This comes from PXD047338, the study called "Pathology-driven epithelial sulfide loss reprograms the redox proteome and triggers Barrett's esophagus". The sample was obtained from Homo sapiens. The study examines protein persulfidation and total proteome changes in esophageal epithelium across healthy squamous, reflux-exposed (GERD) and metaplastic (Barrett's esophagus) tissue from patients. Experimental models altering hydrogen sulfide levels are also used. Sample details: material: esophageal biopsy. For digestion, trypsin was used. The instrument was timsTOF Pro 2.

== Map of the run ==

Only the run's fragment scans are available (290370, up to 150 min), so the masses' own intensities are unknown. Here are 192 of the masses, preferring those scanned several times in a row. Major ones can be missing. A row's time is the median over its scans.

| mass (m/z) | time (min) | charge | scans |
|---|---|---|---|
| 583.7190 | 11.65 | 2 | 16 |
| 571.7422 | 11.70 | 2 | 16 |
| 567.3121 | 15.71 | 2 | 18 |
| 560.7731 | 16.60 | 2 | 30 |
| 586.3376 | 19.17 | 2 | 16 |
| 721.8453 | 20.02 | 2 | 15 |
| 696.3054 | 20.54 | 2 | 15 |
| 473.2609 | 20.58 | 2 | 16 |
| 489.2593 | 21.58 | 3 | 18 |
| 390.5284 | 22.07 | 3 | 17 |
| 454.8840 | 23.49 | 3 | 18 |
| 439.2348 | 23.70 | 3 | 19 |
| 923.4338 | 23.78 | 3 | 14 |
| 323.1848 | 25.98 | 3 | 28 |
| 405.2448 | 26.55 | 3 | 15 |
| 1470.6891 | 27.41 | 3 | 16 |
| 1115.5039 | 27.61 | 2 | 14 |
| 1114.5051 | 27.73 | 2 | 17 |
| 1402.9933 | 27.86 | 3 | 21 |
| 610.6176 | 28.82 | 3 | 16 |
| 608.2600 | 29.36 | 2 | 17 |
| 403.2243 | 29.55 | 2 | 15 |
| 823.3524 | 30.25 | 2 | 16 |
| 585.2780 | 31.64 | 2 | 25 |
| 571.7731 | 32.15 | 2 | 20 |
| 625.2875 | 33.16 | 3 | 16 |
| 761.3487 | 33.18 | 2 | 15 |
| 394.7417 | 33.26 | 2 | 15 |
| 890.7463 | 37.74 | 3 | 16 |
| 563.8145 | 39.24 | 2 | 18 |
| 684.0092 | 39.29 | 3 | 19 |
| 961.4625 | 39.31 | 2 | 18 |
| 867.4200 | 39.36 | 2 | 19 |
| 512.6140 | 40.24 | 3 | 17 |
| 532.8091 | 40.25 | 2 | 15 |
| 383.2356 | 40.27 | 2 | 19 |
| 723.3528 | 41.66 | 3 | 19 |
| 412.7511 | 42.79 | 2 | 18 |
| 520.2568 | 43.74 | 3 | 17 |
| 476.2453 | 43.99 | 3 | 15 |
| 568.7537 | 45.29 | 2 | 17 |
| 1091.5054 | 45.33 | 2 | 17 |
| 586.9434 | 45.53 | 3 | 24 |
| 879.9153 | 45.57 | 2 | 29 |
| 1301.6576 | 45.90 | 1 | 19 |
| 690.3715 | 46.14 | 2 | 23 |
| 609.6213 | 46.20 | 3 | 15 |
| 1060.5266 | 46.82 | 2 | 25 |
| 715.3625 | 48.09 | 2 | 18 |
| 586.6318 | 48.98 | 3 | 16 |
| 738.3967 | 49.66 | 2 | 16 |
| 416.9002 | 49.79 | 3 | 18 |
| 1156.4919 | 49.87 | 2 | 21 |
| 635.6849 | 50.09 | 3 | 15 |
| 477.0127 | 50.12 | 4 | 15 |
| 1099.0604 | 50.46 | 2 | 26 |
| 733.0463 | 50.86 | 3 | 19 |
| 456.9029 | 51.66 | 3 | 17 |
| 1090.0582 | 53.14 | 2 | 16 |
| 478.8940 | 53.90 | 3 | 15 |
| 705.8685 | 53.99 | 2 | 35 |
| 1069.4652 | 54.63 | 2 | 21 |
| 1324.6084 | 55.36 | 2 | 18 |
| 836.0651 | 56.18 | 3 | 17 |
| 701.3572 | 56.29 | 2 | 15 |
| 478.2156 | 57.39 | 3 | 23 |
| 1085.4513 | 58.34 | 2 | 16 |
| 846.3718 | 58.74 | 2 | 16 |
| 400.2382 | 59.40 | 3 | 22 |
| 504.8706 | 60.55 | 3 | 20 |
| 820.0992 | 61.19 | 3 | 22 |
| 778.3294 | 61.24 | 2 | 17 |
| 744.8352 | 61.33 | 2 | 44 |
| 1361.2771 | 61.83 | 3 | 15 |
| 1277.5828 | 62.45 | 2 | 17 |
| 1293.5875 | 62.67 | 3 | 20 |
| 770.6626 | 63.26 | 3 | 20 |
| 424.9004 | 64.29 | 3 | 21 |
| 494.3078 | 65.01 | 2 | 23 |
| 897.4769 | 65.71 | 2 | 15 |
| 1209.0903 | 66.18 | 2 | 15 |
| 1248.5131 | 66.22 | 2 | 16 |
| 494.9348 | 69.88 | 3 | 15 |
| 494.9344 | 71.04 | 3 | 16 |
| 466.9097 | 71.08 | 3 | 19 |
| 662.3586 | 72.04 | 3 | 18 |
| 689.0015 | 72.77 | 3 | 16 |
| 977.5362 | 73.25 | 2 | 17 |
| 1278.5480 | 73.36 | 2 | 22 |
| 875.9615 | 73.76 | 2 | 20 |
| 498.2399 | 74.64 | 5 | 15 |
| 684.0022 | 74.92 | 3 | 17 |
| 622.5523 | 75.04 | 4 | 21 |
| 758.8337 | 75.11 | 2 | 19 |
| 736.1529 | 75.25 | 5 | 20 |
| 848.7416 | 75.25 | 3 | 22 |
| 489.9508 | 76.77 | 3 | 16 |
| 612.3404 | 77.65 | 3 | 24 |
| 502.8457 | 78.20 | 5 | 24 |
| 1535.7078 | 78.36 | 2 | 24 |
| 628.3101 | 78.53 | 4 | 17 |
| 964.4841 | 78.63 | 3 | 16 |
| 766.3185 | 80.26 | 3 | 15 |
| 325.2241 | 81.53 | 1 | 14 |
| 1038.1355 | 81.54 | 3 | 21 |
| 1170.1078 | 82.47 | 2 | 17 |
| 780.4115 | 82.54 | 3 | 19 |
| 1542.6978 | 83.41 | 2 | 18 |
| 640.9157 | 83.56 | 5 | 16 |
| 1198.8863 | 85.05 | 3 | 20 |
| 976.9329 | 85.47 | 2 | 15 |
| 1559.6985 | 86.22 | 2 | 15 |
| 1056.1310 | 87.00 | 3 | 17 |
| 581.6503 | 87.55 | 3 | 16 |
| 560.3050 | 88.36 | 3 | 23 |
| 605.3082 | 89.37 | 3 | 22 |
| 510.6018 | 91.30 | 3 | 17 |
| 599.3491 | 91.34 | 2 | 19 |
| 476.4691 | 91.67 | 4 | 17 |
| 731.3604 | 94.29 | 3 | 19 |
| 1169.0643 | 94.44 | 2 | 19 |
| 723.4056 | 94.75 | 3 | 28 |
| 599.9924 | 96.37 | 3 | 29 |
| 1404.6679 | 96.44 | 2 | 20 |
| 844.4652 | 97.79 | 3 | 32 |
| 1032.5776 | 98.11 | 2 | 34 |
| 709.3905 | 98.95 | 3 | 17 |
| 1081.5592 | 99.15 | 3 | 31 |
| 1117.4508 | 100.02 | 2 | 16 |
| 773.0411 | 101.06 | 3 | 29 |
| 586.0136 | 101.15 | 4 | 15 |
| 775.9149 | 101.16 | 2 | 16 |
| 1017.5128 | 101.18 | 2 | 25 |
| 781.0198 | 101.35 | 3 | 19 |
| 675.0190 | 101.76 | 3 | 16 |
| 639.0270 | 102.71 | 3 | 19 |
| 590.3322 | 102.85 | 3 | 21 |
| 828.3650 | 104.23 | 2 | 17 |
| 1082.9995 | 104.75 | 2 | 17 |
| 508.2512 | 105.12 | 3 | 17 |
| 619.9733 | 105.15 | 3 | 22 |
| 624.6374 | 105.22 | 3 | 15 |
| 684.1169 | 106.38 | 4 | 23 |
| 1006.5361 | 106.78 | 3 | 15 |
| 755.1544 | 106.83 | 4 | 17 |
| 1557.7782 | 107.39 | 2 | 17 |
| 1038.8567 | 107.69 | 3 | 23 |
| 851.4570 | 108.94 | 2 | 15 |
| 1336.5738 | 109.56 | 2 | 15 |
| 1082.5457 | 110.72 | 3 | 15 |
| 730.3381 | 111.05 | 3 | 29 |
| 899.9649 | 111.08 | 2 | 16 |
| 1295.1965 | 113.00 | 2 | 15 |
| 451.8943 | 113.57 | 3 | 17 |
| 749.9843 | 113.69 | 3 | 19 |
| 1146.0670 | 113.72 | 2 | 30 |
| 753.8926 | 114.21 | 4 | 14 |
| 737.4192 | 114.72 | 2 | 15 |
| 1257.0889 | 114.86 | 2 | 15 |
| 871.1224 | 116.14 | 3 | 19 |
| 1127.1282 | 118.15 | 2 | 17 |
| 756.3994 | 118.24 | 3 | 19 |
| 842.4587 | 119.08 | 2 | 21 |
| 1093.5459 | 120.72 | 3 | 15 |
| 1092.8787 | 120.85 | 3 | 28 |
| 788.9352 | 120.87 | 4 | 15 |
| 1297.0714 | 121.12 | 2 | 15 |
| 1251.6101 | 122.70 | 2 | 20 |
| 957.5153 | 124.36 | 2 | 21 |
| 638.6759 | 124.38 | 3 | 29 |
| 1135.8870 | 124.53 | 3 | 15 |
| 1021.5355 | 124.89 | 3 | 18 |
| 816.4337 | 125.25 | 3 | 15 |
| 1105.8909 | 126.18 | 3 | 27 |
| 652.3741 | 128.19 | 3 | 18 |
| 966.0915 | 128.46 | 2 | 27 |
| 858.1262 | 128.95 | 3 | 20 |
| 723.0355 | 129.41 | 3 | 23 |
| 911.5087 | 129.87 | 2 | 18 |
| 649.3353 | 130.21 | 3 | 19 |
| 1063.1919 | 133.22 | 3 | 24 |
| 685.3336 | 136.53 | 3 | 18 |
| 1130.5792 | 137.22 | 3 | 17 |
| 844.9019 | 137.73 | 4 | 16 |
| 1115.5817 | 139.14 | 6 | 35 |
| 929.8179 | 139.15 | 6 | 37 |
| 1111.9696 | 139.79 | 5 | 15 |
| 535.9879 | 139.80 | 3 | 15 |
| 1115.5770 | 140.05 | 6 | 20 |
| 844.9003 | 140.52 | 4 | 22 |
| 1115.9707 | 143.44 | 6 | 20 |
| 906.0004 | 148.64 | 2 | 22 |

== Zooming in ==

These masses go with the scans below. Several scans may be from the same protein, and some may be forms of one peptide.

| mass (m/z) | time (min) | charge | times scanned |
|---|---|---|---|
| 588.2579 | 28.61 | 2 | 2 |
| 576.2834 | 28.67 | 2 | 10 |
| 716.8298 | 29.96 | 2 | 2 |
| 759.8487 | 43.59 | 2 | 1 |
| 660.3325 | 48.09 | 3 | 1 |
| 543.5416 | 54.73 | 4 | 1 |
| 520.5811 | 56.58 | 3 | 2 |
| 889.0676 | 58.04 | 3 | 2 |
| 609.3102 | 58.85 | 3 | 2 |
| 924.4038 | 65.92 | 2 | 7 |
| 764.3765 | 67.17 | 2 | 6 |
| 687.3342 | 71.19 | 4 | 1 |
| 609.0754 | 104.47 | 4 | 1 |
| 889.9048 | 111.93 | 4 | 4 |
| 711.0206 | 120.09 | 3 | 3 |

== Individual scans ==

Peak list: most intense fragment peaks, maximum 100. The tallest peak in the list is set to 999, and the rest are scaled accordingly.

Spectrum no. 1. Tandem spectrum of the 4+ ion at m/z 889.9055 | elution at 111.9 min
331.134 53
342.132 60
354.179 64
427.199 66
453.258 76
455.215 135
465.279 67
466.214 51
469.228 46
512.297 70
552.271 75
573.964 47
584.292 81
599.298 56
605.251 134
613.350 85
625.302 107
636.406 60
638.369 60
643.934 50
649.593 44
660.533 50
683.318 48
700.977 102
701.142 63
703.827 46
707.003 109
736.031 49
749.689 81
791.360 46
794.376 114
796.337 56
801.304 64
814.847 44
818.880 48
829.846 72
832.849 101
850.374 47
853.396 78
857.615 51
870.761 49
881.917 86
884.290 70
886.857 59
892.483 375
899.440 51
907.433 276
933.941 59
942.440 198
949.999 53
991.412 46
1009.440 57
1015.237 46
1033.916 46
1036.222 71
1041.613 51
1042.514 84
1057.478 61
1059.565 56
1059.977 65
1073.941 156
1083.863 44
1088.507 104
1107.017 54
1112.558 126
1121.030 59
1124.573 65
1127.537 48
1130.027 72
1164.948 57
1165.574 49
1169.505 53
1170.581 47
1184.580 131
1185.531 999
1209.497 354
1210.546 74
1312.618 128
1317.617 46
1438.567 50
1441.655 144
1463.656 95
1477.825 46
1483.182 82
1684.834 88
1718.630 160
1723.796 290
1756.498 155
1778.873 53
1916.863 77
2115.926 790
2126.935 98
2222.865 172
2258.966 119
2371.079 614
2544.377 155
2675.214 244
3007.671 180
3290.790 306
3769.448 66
Peptide matches:
1) LGLGIDEDEVAAEEPNAAVPDEIPPLEGDEDASR, carrying an aluminium ion in place of three protons (+23.958 Da) at an undetermined site	tentative, 40%
Ion assignments: 1185.53 = y_11, 2115.93 = y_20, 1723.80 = b_17, 942.44 = b_9, 1441.66 = b_14, 1312.62 = b_13, 1112.56 = b_11, 2258.97 = b_22, 1165.57 = b_12-H2O, 991.41 = y_9

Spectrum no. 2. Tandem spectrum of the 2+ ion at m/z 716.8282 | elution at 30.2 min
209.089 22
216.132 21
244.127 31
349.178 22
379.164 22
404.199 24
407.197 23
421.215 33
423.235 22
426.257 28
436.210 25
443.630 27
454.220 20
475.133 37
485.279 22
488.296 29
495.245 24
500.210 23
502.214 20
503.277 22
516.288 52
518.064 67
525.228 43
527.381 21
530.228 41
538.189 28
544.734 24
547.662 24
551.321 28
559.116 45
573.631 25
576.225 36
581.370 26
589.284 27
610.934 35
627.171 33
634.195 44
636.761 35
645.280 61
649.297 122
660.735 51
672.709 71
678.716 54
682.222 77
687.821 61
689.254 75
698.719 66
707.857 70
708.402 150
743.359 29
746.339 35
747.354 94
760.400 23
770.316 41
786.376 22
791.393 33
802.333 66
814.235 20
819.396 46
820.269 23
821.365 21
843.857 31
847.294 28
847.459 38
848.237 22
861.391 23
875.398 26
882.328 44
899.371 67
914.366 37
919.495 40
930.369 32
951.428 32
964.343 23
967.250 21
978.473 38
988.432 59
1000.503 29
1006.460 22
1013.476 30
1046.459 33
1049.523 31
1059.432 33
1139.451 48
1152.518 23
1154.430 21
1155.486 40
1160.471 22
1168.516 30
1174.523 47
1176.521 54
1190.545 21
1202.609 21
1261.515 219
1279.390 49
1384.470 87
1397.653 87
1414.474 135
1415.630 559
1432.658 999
Peptide matches: unassigned

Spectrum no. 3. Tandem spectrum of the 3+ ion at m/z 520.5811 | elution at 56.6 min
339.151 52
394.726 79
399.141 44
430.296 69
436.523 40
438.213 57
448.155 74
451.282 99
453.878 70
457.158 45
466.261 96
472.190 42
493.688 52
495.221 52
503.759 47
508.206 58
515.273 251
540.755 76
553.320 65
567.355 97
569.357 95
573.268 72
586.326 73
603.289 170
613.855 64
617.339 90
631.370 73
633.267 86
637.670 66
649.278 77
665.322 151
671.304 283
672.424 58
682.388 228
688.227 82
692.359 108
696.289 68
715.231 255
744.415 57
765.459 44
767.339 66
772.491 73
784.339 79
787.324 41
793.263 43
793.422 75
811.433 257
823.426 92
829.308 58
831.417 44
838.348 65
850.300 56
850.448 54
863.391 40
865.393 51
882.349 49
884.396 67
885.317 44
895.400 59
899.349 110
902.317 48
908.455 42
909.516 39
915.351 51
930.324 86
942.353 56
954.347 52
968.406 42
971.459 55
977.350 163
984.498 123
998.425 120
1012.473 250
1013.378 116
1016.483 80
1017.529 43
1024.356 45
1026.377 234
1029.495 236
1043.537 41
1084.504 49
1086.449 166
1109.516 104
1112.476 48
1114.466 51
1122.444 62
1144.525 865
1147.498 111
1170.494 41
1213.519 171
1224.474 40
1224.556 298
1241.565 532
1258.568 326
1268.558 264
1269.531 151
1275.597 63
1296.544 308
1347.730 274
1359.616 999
Peptide matches:
1) SLTNDW(+31.99)EDHLAVK	fairly confident, 90%
Ion assignments: 1359.62 = y_11, 1144.53 = y_9, 1258.57 = y_10, 1296.54 = b_11-H2O, 671.30 = y_11-H2O^2, 811.43 = y_7, 1012.47 = y_8-NH3, 1029.50 = y_8, 682.39 = y_6, 567.36 = y_5, 649.28 = b_11-NH3^2, 793.42 = y_7-H2O, 453.88 = y_11^3, 430.30 = y_4, 495.22 = int EDHL

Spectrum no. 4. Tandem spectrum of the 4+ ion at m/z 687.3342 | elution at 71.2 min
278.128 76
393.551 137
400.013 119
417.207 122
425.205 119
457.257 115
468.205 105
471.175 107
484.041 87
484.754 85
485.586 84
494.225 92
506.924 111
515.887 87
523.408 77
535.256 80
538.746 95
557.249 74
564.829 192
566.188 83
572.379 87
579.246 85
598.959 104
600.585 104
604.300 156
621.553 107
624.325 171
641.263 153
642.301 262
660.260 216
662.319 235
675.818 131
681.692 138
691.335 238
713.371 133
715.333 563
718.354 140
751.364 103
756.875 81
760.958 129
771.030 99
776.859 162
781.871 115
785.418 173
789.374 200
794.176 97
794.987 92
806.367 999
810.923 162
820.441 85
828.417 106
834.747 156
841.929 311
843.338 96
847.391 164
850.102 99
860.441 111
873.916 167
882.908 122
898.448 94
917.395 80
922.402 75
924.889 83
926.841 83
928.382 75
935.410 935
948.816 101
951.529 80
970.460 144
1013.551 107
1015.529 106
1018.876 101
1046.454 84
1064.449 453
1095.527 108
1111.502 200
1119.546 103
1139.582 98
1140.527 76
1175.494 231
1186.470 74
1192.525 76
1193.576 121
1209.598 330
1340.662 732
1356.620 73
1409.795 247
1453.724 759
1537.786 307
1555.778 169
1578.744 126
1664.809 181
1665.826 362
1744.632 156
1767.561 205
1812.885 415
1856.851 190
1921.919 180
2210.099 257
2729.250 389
Peptide matches:
1) TKPIW(+15.99)TRNPDDITQEEYGEFYK	doubtful, 30%
2) TKP(+15.99)IWTRNPDDITQEEYGEFYK	doubtful, 5%
Too few site-determining ions to place the modification firmly.
Ion assignments (first sequence): 806.37 = y_6, 935.41 = y_7, 1453.72 = b_12, 1340.66 = b_11, 1064.45 = y_8, 1665.83 = b_14-NH3, 841.93 = b_14^2, 1537.79 = b_13-NH3, 662.32 = b_11-NH3^2, 1175.49 = y_9-NH3, 1664.81 = b_14-H2O, 1013.55 = b_8, 468.21 = y_7^2, 1046.45 = y_8-H2O, 917.40 = y_7-H2O, 1192.53 = y_9

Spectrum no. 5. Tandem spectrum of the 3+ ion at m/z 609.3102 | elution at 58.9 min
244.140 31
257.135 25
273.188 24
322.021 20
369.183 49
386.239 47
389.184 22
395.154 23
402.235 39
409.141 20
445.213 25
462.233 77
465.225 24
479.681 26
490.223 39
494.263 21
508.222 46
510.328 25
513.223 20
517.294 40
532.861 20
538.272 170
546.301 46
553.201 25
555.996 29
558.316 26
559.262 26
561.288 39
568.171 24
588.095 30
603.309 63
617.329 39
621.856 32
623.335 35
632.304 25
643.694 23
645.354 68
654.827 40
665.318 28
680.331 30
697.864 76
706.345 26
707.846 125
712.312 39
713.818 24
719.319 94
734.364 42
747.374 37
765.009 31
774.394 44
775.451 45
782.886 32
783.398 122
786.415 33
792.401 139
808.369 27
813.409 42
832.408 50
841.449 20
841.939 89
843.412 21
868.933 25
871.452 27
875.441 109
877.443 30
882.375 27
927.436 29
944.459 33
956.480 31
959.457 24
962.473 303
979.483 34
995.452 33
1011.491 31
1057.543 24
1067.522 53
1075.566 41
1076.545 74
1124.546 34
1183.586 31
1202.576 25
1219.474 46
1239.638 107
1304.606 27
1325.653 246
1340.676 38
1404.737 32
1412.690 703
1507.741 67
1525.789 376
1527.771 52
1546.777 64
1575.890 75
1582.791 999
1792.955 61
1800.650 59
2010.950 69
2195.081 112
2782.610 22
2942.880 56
Peptide matches:
1) SGVGLSSYLSTEKDASPK	confident, 99%
Ion assignments: 1582.79 = b_16, 1412.69 = y_13, 1525.79 = y_14, 962.47 = y_9, 1325.65 = y_12, 783.40 = y_15-NH3^2, 875.44 = y_8, 645.35 = y_6, 1507.74 = y_14-H2O, 603.31 = prec-H2O^3, 774.39 = y_7, 1075.57 = y_10, 654.83 = y_12-NH3^2, 402.24 = y_4, 944.46 = y_9-H2O, 782.89 = b_16-H2O^2, 1057.54 = y_10-H2O, 841.45 = y_16^2

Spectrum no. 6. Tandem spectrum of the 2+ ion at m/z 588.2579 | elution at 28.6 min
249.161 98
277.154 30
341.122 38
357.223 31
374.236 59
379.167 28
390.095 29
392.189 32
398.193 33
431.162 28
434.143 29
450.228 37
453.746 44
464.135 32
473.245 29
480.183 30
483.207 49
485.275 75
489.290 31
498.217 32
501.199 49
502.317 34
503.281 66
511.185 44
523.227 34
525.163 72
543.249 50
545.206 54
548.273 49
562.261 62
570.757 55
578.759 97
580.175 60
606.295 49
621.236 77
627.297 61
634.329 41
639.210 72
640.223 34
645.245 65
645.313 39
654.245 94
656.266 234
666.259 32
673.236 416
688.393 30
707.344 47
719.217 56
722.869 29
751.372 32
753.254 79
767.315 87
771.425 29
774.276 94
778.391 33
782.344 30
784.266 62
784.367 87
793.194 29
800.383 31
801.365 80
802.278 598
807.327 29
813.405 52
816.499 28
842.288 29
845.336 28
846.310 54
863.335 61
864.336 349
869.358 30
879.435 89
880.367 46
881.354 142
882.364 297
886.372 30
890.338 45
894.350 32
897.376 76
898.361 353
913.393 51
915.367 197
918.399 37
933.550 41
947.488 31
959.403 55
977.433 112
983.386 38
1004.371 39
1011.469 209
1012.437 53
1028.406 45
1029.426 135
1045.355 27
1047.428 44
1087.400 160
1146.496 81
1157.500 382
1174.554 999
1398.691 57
Peptide matches:
1) YIDQEELNK and an aluminium ion in place of three protons (+23.958 Da), position not fixed by the fragments	fairly confident, 90%
Ion assignments: 802.28 = b_6, 673.24 = b_5, 915.37 = b_7, 881.35 = y_7-H2O, 1029.43 = b_8, 249.16 = a_2, 767.32 = y_6-NH3, 485.28 = y_4-H2O, 503.28 = y_4, 645.25 = a_5, 784.27 = b_6-H2O, 374.24 = y_3, 1012.44 = y_8, 498.22 = y_8-NH3^2, 392.19 = b_3, 277.15 = b_2

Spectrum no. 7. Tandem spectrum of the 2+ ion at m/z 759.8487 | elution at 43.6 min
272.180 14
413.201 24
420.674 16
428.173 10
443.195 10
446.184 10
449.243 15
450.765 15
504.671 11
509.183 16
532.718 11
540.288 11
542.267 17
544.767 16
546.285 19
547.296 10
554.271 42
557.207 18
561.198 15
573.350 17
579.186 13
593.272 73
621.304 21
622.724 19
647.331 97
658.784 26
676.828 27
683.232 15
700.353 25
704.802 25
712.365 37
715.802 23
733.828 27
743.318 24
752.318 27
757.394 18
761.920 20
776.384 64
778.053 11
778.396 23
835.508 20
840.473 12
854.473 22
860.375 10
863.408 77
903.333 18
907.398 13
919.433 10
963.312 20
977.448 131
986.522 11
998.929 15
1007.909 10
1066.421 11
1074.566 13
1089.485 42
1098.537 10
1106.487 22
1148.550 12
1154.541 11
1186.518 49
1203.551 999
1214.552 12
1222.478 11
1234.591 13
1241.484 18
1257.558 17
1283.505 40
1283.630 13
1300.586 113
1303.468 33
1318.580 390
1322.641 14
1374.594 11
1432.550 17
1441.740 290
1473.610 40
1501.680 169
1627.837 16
Peptide matches:
1) SLDPENSETELER	confident, 99%
Ion assignments: 1203.55 = y_10, 1318.58 = y_11, 977.45 = y_8, 647.33 = y_5, 863.41 = y_7, 593.27 = y_10-H2O^2, 776.38 = y_6, 1186.52 = y_10-NH3, 743.32 = b_7, 413.20 = b_4, 1106.49 = y_9, 546.29 = y_4, 428.17 = int PENS

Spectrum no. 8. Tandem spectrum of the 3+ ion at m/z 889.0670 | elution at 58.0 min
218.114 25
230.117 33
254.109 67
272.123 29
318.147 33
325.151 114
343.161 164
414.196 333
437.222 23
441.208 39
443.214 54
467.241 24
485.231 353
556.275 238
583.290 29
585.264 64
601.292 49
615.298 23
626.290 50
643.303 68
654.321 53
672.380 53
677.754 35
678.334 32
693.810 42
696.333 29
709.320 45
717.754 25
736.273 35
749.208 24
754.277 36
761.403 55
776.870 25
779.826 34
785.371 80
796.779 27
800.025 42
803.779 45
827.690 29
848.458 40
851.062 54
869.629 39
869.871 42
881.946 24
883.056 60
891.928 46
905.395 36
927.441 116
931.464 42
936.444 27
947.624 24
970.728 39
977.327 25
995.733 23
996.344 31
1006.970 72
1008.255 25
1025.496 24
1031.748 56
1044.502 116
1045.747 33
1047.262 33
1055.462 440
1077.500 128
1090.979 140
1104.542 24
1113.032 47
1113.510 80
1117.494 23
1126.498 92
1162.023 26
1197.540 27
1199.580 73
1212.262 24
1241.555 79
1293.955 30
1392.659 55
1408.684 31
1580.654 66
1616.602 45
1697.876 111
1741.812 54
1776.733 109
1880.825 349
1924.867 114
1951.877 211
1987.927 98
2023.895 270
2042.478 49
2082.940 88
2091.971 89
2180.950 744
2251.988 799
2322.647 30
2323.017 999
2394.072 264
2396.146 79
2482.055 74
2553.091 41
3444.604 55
Peptide matches: no peptide assigned

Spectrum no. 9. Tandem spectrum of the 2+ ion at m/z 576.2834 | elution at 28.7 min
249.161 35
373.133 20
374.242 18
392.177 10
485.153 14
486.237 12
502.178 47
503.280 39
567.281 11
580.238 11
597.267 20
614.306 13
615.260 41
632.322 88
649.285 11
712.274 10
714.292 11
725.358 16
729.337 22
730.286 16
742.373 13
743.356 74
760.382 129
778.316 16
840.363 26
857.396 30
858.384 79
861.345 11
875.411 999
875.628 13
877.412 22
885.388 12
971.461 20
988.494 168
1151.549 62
Compared with scan 6, this peptide measures about 23.95 Da lighter. Shared peaks include scan 6's y_3 and y_4. Moved by the same mass: scan 6's b_5 to 649.29, b_6 to 778.32, y_8 to 988.49.
Peptide matches:
1) YIDQEELNK	confident, 99%
Ion assignments: 875.41 = y_7, 988.49 = y_8, 760.38 = y_6, 632.32 = y_5, 858.38 = y_7-NH3, 743.36 = y_6-NH3, 1151.55 = prec, 502.18 = int DQEE, 503.28 = y_4, 249.16 = a_2, 857.40 = y_7-H2O, 373.13 = int DQE, 971.46 = y_8-NH3, 374.24 = y_3, 778.32 = b_6, 614.31 = y_5-H2O, 742.37 = y_6-H2O, 486.24 = y_8-NH3^2, 567.28 = prec-H2O^2, 649.29 = b_5, 392.18 = b_3

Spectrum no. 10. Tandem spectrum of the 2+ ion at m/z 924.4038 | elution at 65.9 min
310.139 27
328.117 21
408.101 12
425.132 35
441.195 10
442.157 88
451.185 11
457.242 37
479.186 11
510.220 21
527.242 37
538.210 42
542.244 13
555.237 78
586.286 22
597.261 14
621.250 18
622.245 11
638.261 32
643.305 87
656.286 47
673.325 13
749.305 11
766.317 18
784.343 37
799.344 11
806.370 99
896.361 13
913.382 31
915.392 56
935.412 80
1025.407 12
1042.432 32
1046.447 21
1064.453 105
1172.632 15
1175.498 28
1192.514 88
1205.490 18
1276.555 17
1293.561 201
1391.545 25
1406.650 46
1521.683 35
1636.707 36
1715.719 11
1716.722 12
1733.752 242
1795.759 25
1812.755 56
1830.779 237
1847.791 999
Peptide matches:
1) NPDDITQEEYGEFYK	confident, 99%
Ion assignments: 1847.79 = prec, 1733.75 = y_14, 1293.56 = y_10, 1064.45 = y_8, 806.37 = y_6, 1192.51 = y_9, 442.16 = b_4, 643.31 = y_5, 935.41 = y_7, 555.24 = b_5, 915.39 = prec-H2O^2, 656.29 = b_6, 1406.65 = y_11, 538.21 = b_5-NH3, 457.24 = y_3, 527.24 = a_5, 784.34 = b_7, 1636.71 = y_13, 425.13 = b_4-NH3, 1521.68 = y_12, 1042.43 = b_9, 913.38 = b_8, 1175.50 = y_9-NH3, 1391.55 = b_12, 586.29 = y_4, 1046.45 = y_8-H2O, 1205.49 = b_10, 896.36 = b_8-NH3, 542.24 = int PDDIT, 1716.72 = y_14-NH3, 1025.41 = b_9-NH3, 1715.72 = y_14-H2O, 441.20 = int PDDI

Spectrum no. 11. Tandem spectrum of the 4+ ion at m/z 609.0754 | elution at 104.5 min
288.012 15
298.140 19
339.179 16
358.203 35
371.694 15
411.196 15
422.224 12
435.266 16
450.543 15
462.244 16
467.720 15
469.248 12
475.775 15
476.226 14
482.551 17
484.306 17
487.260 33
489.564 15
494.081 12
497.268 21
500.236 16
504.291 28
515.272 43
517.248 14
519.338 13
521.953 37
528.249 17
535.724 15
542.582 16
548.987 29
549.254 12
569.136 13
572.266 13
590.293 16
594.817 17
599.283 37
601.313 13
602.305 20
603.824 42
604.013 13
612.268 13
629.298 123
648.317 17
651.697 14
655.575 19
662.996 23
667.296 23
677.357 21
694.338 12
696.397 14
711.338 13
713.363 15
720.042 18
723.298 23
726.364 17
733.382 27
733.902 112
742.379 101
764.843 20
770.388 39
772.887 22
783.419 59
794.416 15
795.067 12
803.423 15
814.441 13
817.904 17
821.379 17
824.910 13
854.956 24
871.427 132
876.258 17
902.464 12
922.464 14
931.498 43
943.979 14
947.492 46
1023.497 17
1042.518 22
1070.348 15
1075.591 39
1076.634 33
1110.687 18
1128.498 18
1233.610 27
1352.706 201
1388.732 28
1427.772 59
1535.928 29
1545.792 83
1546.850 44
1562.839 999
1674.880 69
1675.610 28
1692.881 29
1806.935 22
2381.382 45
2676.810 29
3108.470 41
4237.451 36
Peptide matches: unidentified

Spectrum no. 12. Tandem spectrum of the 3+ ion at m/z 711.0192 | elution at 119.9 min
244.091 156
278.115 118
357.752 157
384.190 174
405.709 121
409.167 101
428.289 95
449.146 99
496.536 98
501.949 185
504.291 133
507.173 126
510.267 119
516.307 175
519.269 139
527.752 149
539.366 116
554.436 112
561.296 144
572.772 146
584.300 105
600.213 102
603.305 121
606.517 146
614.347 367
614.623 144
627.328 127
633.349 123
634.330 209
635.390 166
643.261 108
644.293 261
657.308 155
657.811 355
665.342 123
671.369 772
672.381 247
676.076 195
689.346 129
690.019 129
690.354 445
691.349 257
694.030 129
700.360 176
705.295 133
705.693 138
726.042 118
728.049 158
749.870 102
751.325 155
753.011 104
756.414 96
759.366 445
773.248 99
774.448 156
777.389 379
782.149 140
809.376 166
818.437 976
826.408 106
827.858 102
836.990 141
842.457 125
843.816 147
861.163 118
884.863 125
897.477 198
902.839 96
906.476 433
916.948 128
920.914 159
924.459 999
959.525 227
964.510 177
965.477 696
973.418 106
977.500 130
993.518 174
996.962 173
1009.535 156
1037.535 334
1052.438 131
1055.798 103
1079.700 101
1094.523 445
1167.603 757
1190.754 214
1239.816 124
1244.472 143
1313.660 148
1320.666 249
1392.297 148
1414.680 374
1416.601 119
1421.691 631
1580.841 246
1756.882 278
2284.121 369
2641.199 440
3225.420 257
Peptide matches:
1) SREFIGSFLEM(+15.99)FGPEGALK	confident, 99%
Ion assignments: 924.46 = b_8, 818.44 = y_8, 671.37 = y_7, 965.48 = y_9, 690.35 = b_6, 1094.52 = y_10, 759.37 = b_13^2, 777.39 = b_7, 614.35 = y_6, 1037.54 = b_9, 657.31 = b_11^2, 519.27 = b_9^2, 510.27 = b_9-H2O^2, 749.87 = y_14^2

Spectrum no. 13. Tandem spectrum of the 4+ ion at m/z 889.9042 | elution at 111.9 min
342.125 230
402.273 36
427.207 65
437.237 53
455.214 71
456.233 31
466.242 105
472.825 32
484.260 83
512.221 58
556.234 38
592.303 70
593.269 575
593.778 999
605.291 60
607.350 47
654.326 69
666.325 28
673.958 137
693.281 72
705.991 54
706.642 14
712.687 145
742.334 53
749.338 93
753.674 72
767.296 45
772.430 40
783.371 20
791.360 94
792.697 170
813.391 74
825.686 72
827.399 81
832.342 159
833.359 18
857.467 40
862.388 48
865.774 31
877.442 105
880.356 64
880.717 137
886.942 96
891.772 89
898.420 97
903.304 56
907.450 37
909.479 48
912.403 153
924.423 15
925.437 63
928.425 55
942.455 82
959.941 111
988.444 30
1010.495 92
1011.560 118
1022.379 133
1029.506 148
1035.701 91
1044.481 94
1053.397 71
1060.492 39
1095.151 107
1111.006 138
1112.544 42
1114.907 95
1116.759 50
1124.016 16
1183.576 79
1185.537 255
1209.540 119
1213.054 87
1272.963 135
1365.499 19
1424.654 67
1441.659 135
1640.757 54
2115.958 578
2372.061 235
Peptide matches:
1) LGLGIDEDEVAAEEPNAAVPDEIPPLEGDEDASR with an aluminium ion in place of three protons (+23.958 Da); the site is not settled	tentative, 40%
Ion assignments: 2115.96 = y_20, 593.27 = y_11^2, 1185.54 = y_11, 2372.06 = b_23, 832.34 = y_15^2, 1441.66 = b_14, 942.46 = b_9, 1183.58 = b_12, 813.39 = b_8, 437.24 = int EIPP, 1112.54 = b_11, 924.42 = b_9-H2O

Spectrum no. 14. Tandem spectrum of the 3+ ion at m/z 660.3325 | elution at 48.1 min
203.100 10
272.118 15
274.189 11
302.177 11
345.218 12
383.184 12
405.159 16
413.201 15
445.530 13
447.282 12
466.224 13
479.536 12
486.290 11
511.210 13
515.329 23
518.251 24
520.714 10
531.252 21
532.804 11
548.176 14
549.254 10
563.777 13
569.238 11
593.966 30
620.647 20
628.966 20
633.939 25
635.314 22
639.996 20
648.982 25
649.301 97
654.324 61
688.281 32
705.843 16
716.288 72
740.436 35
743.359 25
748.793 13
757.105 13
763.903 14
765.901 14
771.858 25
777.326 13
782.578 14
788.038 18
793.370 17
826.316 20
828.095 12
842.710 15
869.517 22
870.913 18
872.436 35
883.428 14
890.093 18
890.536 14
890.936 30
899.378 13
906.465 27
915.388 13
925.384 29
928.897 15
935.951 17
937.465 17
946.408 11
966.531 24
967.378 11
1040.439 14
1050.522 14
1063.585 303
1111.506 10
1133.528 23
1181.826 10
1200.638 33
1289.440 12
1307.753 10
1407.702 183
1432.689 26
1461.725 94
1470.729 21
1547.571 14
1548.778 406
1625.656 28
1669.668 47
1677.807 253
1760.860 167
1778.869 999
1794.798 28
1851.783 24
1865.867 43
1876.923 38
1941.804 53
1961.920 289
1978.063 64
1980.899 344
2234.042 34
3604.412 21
Peptide matches:
1) TVTESSSSHPPEPQGLGLR	confident, 99%
Ion assignments: 1778.87 = y_17, 1548.78 = y_15, 1063.59 = y_10, 1677.81 = y_16, 1760.86 = y_17-H2O, 1461.73 = y_14, 654.32 = prec-H2O^3, 740.44 = y_7, 1200.64 = y_11, 518.25 = b_5, 966.53 = y_9, 515.33 = y_5, 405.16 = int TESS, 413.20 = b_4-H2O, 765.90 = y_15-H2O^2, 345.22 = y_3, 302.18 = b_3

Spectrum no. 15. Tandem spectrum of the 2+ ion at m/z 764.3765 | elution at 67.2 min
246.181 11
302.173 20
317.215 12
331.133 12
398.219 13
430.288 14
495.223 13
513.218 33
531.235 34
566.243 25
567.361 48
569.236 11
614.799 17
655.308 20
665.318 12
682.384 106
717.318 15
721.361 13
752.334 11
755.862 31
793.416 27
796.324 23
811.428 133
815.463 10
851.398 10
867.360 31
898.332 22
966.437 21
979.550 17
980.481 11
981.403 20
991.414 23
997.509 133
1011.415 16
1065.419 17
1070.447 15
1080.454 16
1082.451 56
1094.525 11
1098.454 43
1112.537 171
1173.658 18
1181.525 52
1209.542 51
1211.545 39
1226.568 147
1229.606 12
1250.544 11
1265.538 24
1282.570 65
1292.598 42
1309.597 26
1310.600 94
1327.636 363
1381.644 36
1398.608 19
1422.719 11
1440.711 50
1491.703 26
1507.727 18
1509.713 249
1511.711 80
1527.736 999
Compared with scan 3, the neutral mass is about 31.98 Da lighter. Shared peaks include scan 3's y_5, y_6 and y_7. Shifted by that mass: scan 3's y_8 to 997.51, y_9 to 1112.54, y_10 to 1226.57, y_11 to 1327.64.
Peptide matches:
1) SLTNDWEDHLAVK	confident, 99%
Ion assignments: 1527.74 = prec, 1327.64 = y_11, 1112.54 = y_9, 1226.57 = y_10, 997.51 = y_8, 811.43 = y_7, 682.38 = y_6, 1310.60 = y_11-NH3, 1282.57 = b_11, 1209.54 = y_10-NH3, 1440.71 = y_12, 567.36 = y_5, 1098.45 = b_9, 1211.55 = b_10, 1381.64 = b_12, 531.24 = b_5, 755.86 = prec-NH3^2, 793.42 = y_7-H2O, 1309.60 = y_11-H2O, 1265.54 = b_11-NH3, 302.17 = b_3, 655.31 = y_11-H2O^2, 1080.45 = b_9-H2O, 1070.45 = a_9, 717.32 = b_6, 495.22 = int EDHL, 317.22 = y_3, 980.48 = y_8-NH3, 1422.72 = y_12-H2O, 246.18 = y_2, 1094.53 = y_9-H2O

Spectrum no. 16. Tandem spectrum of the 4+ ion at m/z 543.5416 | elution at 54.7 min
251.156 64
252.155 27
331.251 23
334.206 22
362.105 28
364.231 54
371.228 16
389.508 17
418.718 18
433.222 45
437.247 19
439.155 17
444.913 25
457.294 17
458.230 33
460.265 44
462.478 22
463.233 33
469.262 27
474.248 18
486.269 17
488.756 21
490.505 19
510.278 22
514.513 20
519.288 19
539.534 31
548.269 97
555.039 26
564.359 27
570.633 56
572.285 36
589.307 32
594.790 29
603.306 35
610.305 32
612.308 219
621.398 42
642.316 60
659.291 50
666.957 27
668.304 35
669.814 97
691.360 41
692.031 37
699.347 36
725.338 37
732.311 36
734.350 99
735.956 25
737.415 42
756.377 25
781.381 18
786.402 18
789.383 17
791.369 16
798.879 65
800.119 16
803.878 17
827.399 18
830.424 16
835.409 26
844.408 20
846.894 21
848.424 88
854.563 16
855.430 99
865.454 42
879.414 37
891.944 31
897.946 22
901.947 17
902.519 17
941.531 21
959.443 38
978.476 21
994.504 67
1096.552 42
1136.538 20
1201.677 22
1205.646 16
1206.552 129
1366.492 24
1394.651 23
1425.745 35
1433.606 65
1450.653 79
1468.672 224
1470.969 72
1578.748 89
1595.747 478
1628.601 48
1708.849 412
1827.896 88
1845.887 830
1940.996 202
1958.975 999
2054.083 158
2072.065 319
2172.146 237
Peptide matches:
1) VILHLKEDQTEYLEERR	confident, 99%
Ion assignments: 1958.98 = y_15, 1845.89 = y_14, 1595.75 = y_12, 1708.85 = y_13, 2072.07 = y_16, 612.31 = y_9^2, 1941.00 = y_15-H2O, 2054.08 = y_16-H2O, 1206.55 = y_9-NH3, 734.35 = y_11^2, 669.81 = y_10^2, 548.27 = y_8^2, 1578.75 = y_12-NH3, 848.42 = y_6-NH3, 1827.90 = y_14-H2O, 1450.65 = y_11-NH3, 994.50 = y_7, 364.23 = int ILH, 433.22 = y_6^2, 460.27 = y_3, 865.45 = y_6, 691.36 = y_16^3, 725.34 = y_11-H2O^2, 572.29 = y_4-NH3, 603.31 = y_9-H2O^2, 589.31 = y_4, 789.38 = y_12-H2O^2, 371.23 = int LKE

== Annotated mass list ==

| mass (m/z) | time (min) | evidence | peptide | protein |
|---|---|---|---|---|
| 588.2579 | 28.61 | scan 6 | YIDQEELNK with an aluminium ion in place of three protons (+23.958 Da); the site is not settled | HSP90AB1 (or a close relative) |
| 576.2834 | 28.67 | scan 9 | YIDQEELNK | HSP90AB1 (or a close relative) |
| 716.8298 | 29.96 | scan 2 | unassigned | - |
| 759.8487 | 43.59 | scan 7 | SLDPENSETELER | SHTN1 |
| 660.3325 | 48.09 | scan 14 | TVTESSSSHPPEPQGLGLR | SARG |
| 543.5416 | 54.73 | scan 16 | VILHLKEDQTEYLEERR | HSP90AB1 (or a close relative) |
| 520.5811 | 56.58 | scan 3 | SLTNDW(+31.99)EDHLAVK | HSP90AB1 (or a close relative) |
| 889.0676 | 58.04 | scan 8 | unassigned | - |
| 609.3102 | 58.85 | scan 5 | SGVGLSSYLSTEKDASPK | SARG |
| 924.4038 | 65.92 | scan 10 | NPDDITQEEYGEFYK | HSP90AB1 |
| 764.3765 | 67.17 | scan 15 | SLTNDWEDHLAVK | HSP90AB1 (or a close relative) |
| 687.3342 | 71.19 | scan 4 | TKPIW(+15.99)TRNPDDITQEEYGEFYK (only a guess) | HSP90AB1, if the peptide is right |
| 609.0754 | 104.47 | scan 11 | unassigned | - |
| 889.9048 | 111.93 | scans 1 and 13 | LGLGIDEDEVAAEEPNAAVPDEIPPLEGDEDASR + an aluminium ion in place of three protons (+23.958 Da) (site open) (only a guess) | HSP90AB1, if the peptide is right |
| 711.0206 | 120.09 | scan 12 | SREFIGSFLEM(+15.99)FGPEGALK | PCYT1A |

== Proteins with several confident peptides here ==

- Scans 3, 6, 9, 10, 15 and 16: 4 peptides of Heat shock protein HSP 90-beta (HSP90AB1, P08238). These scans cover residues 181-197, 276-284 and 292-319 of its 724 residues. 3 of the peptides could also come from a close relative. Scans 1, 4 and 13 may belong here too.
- Scans 5 and 14: 2 peptides of Specifically androgen-regulated gene protein (SARG, Q9BW04). These scans cover residues 110-128 and 487-504 of its 601 residues.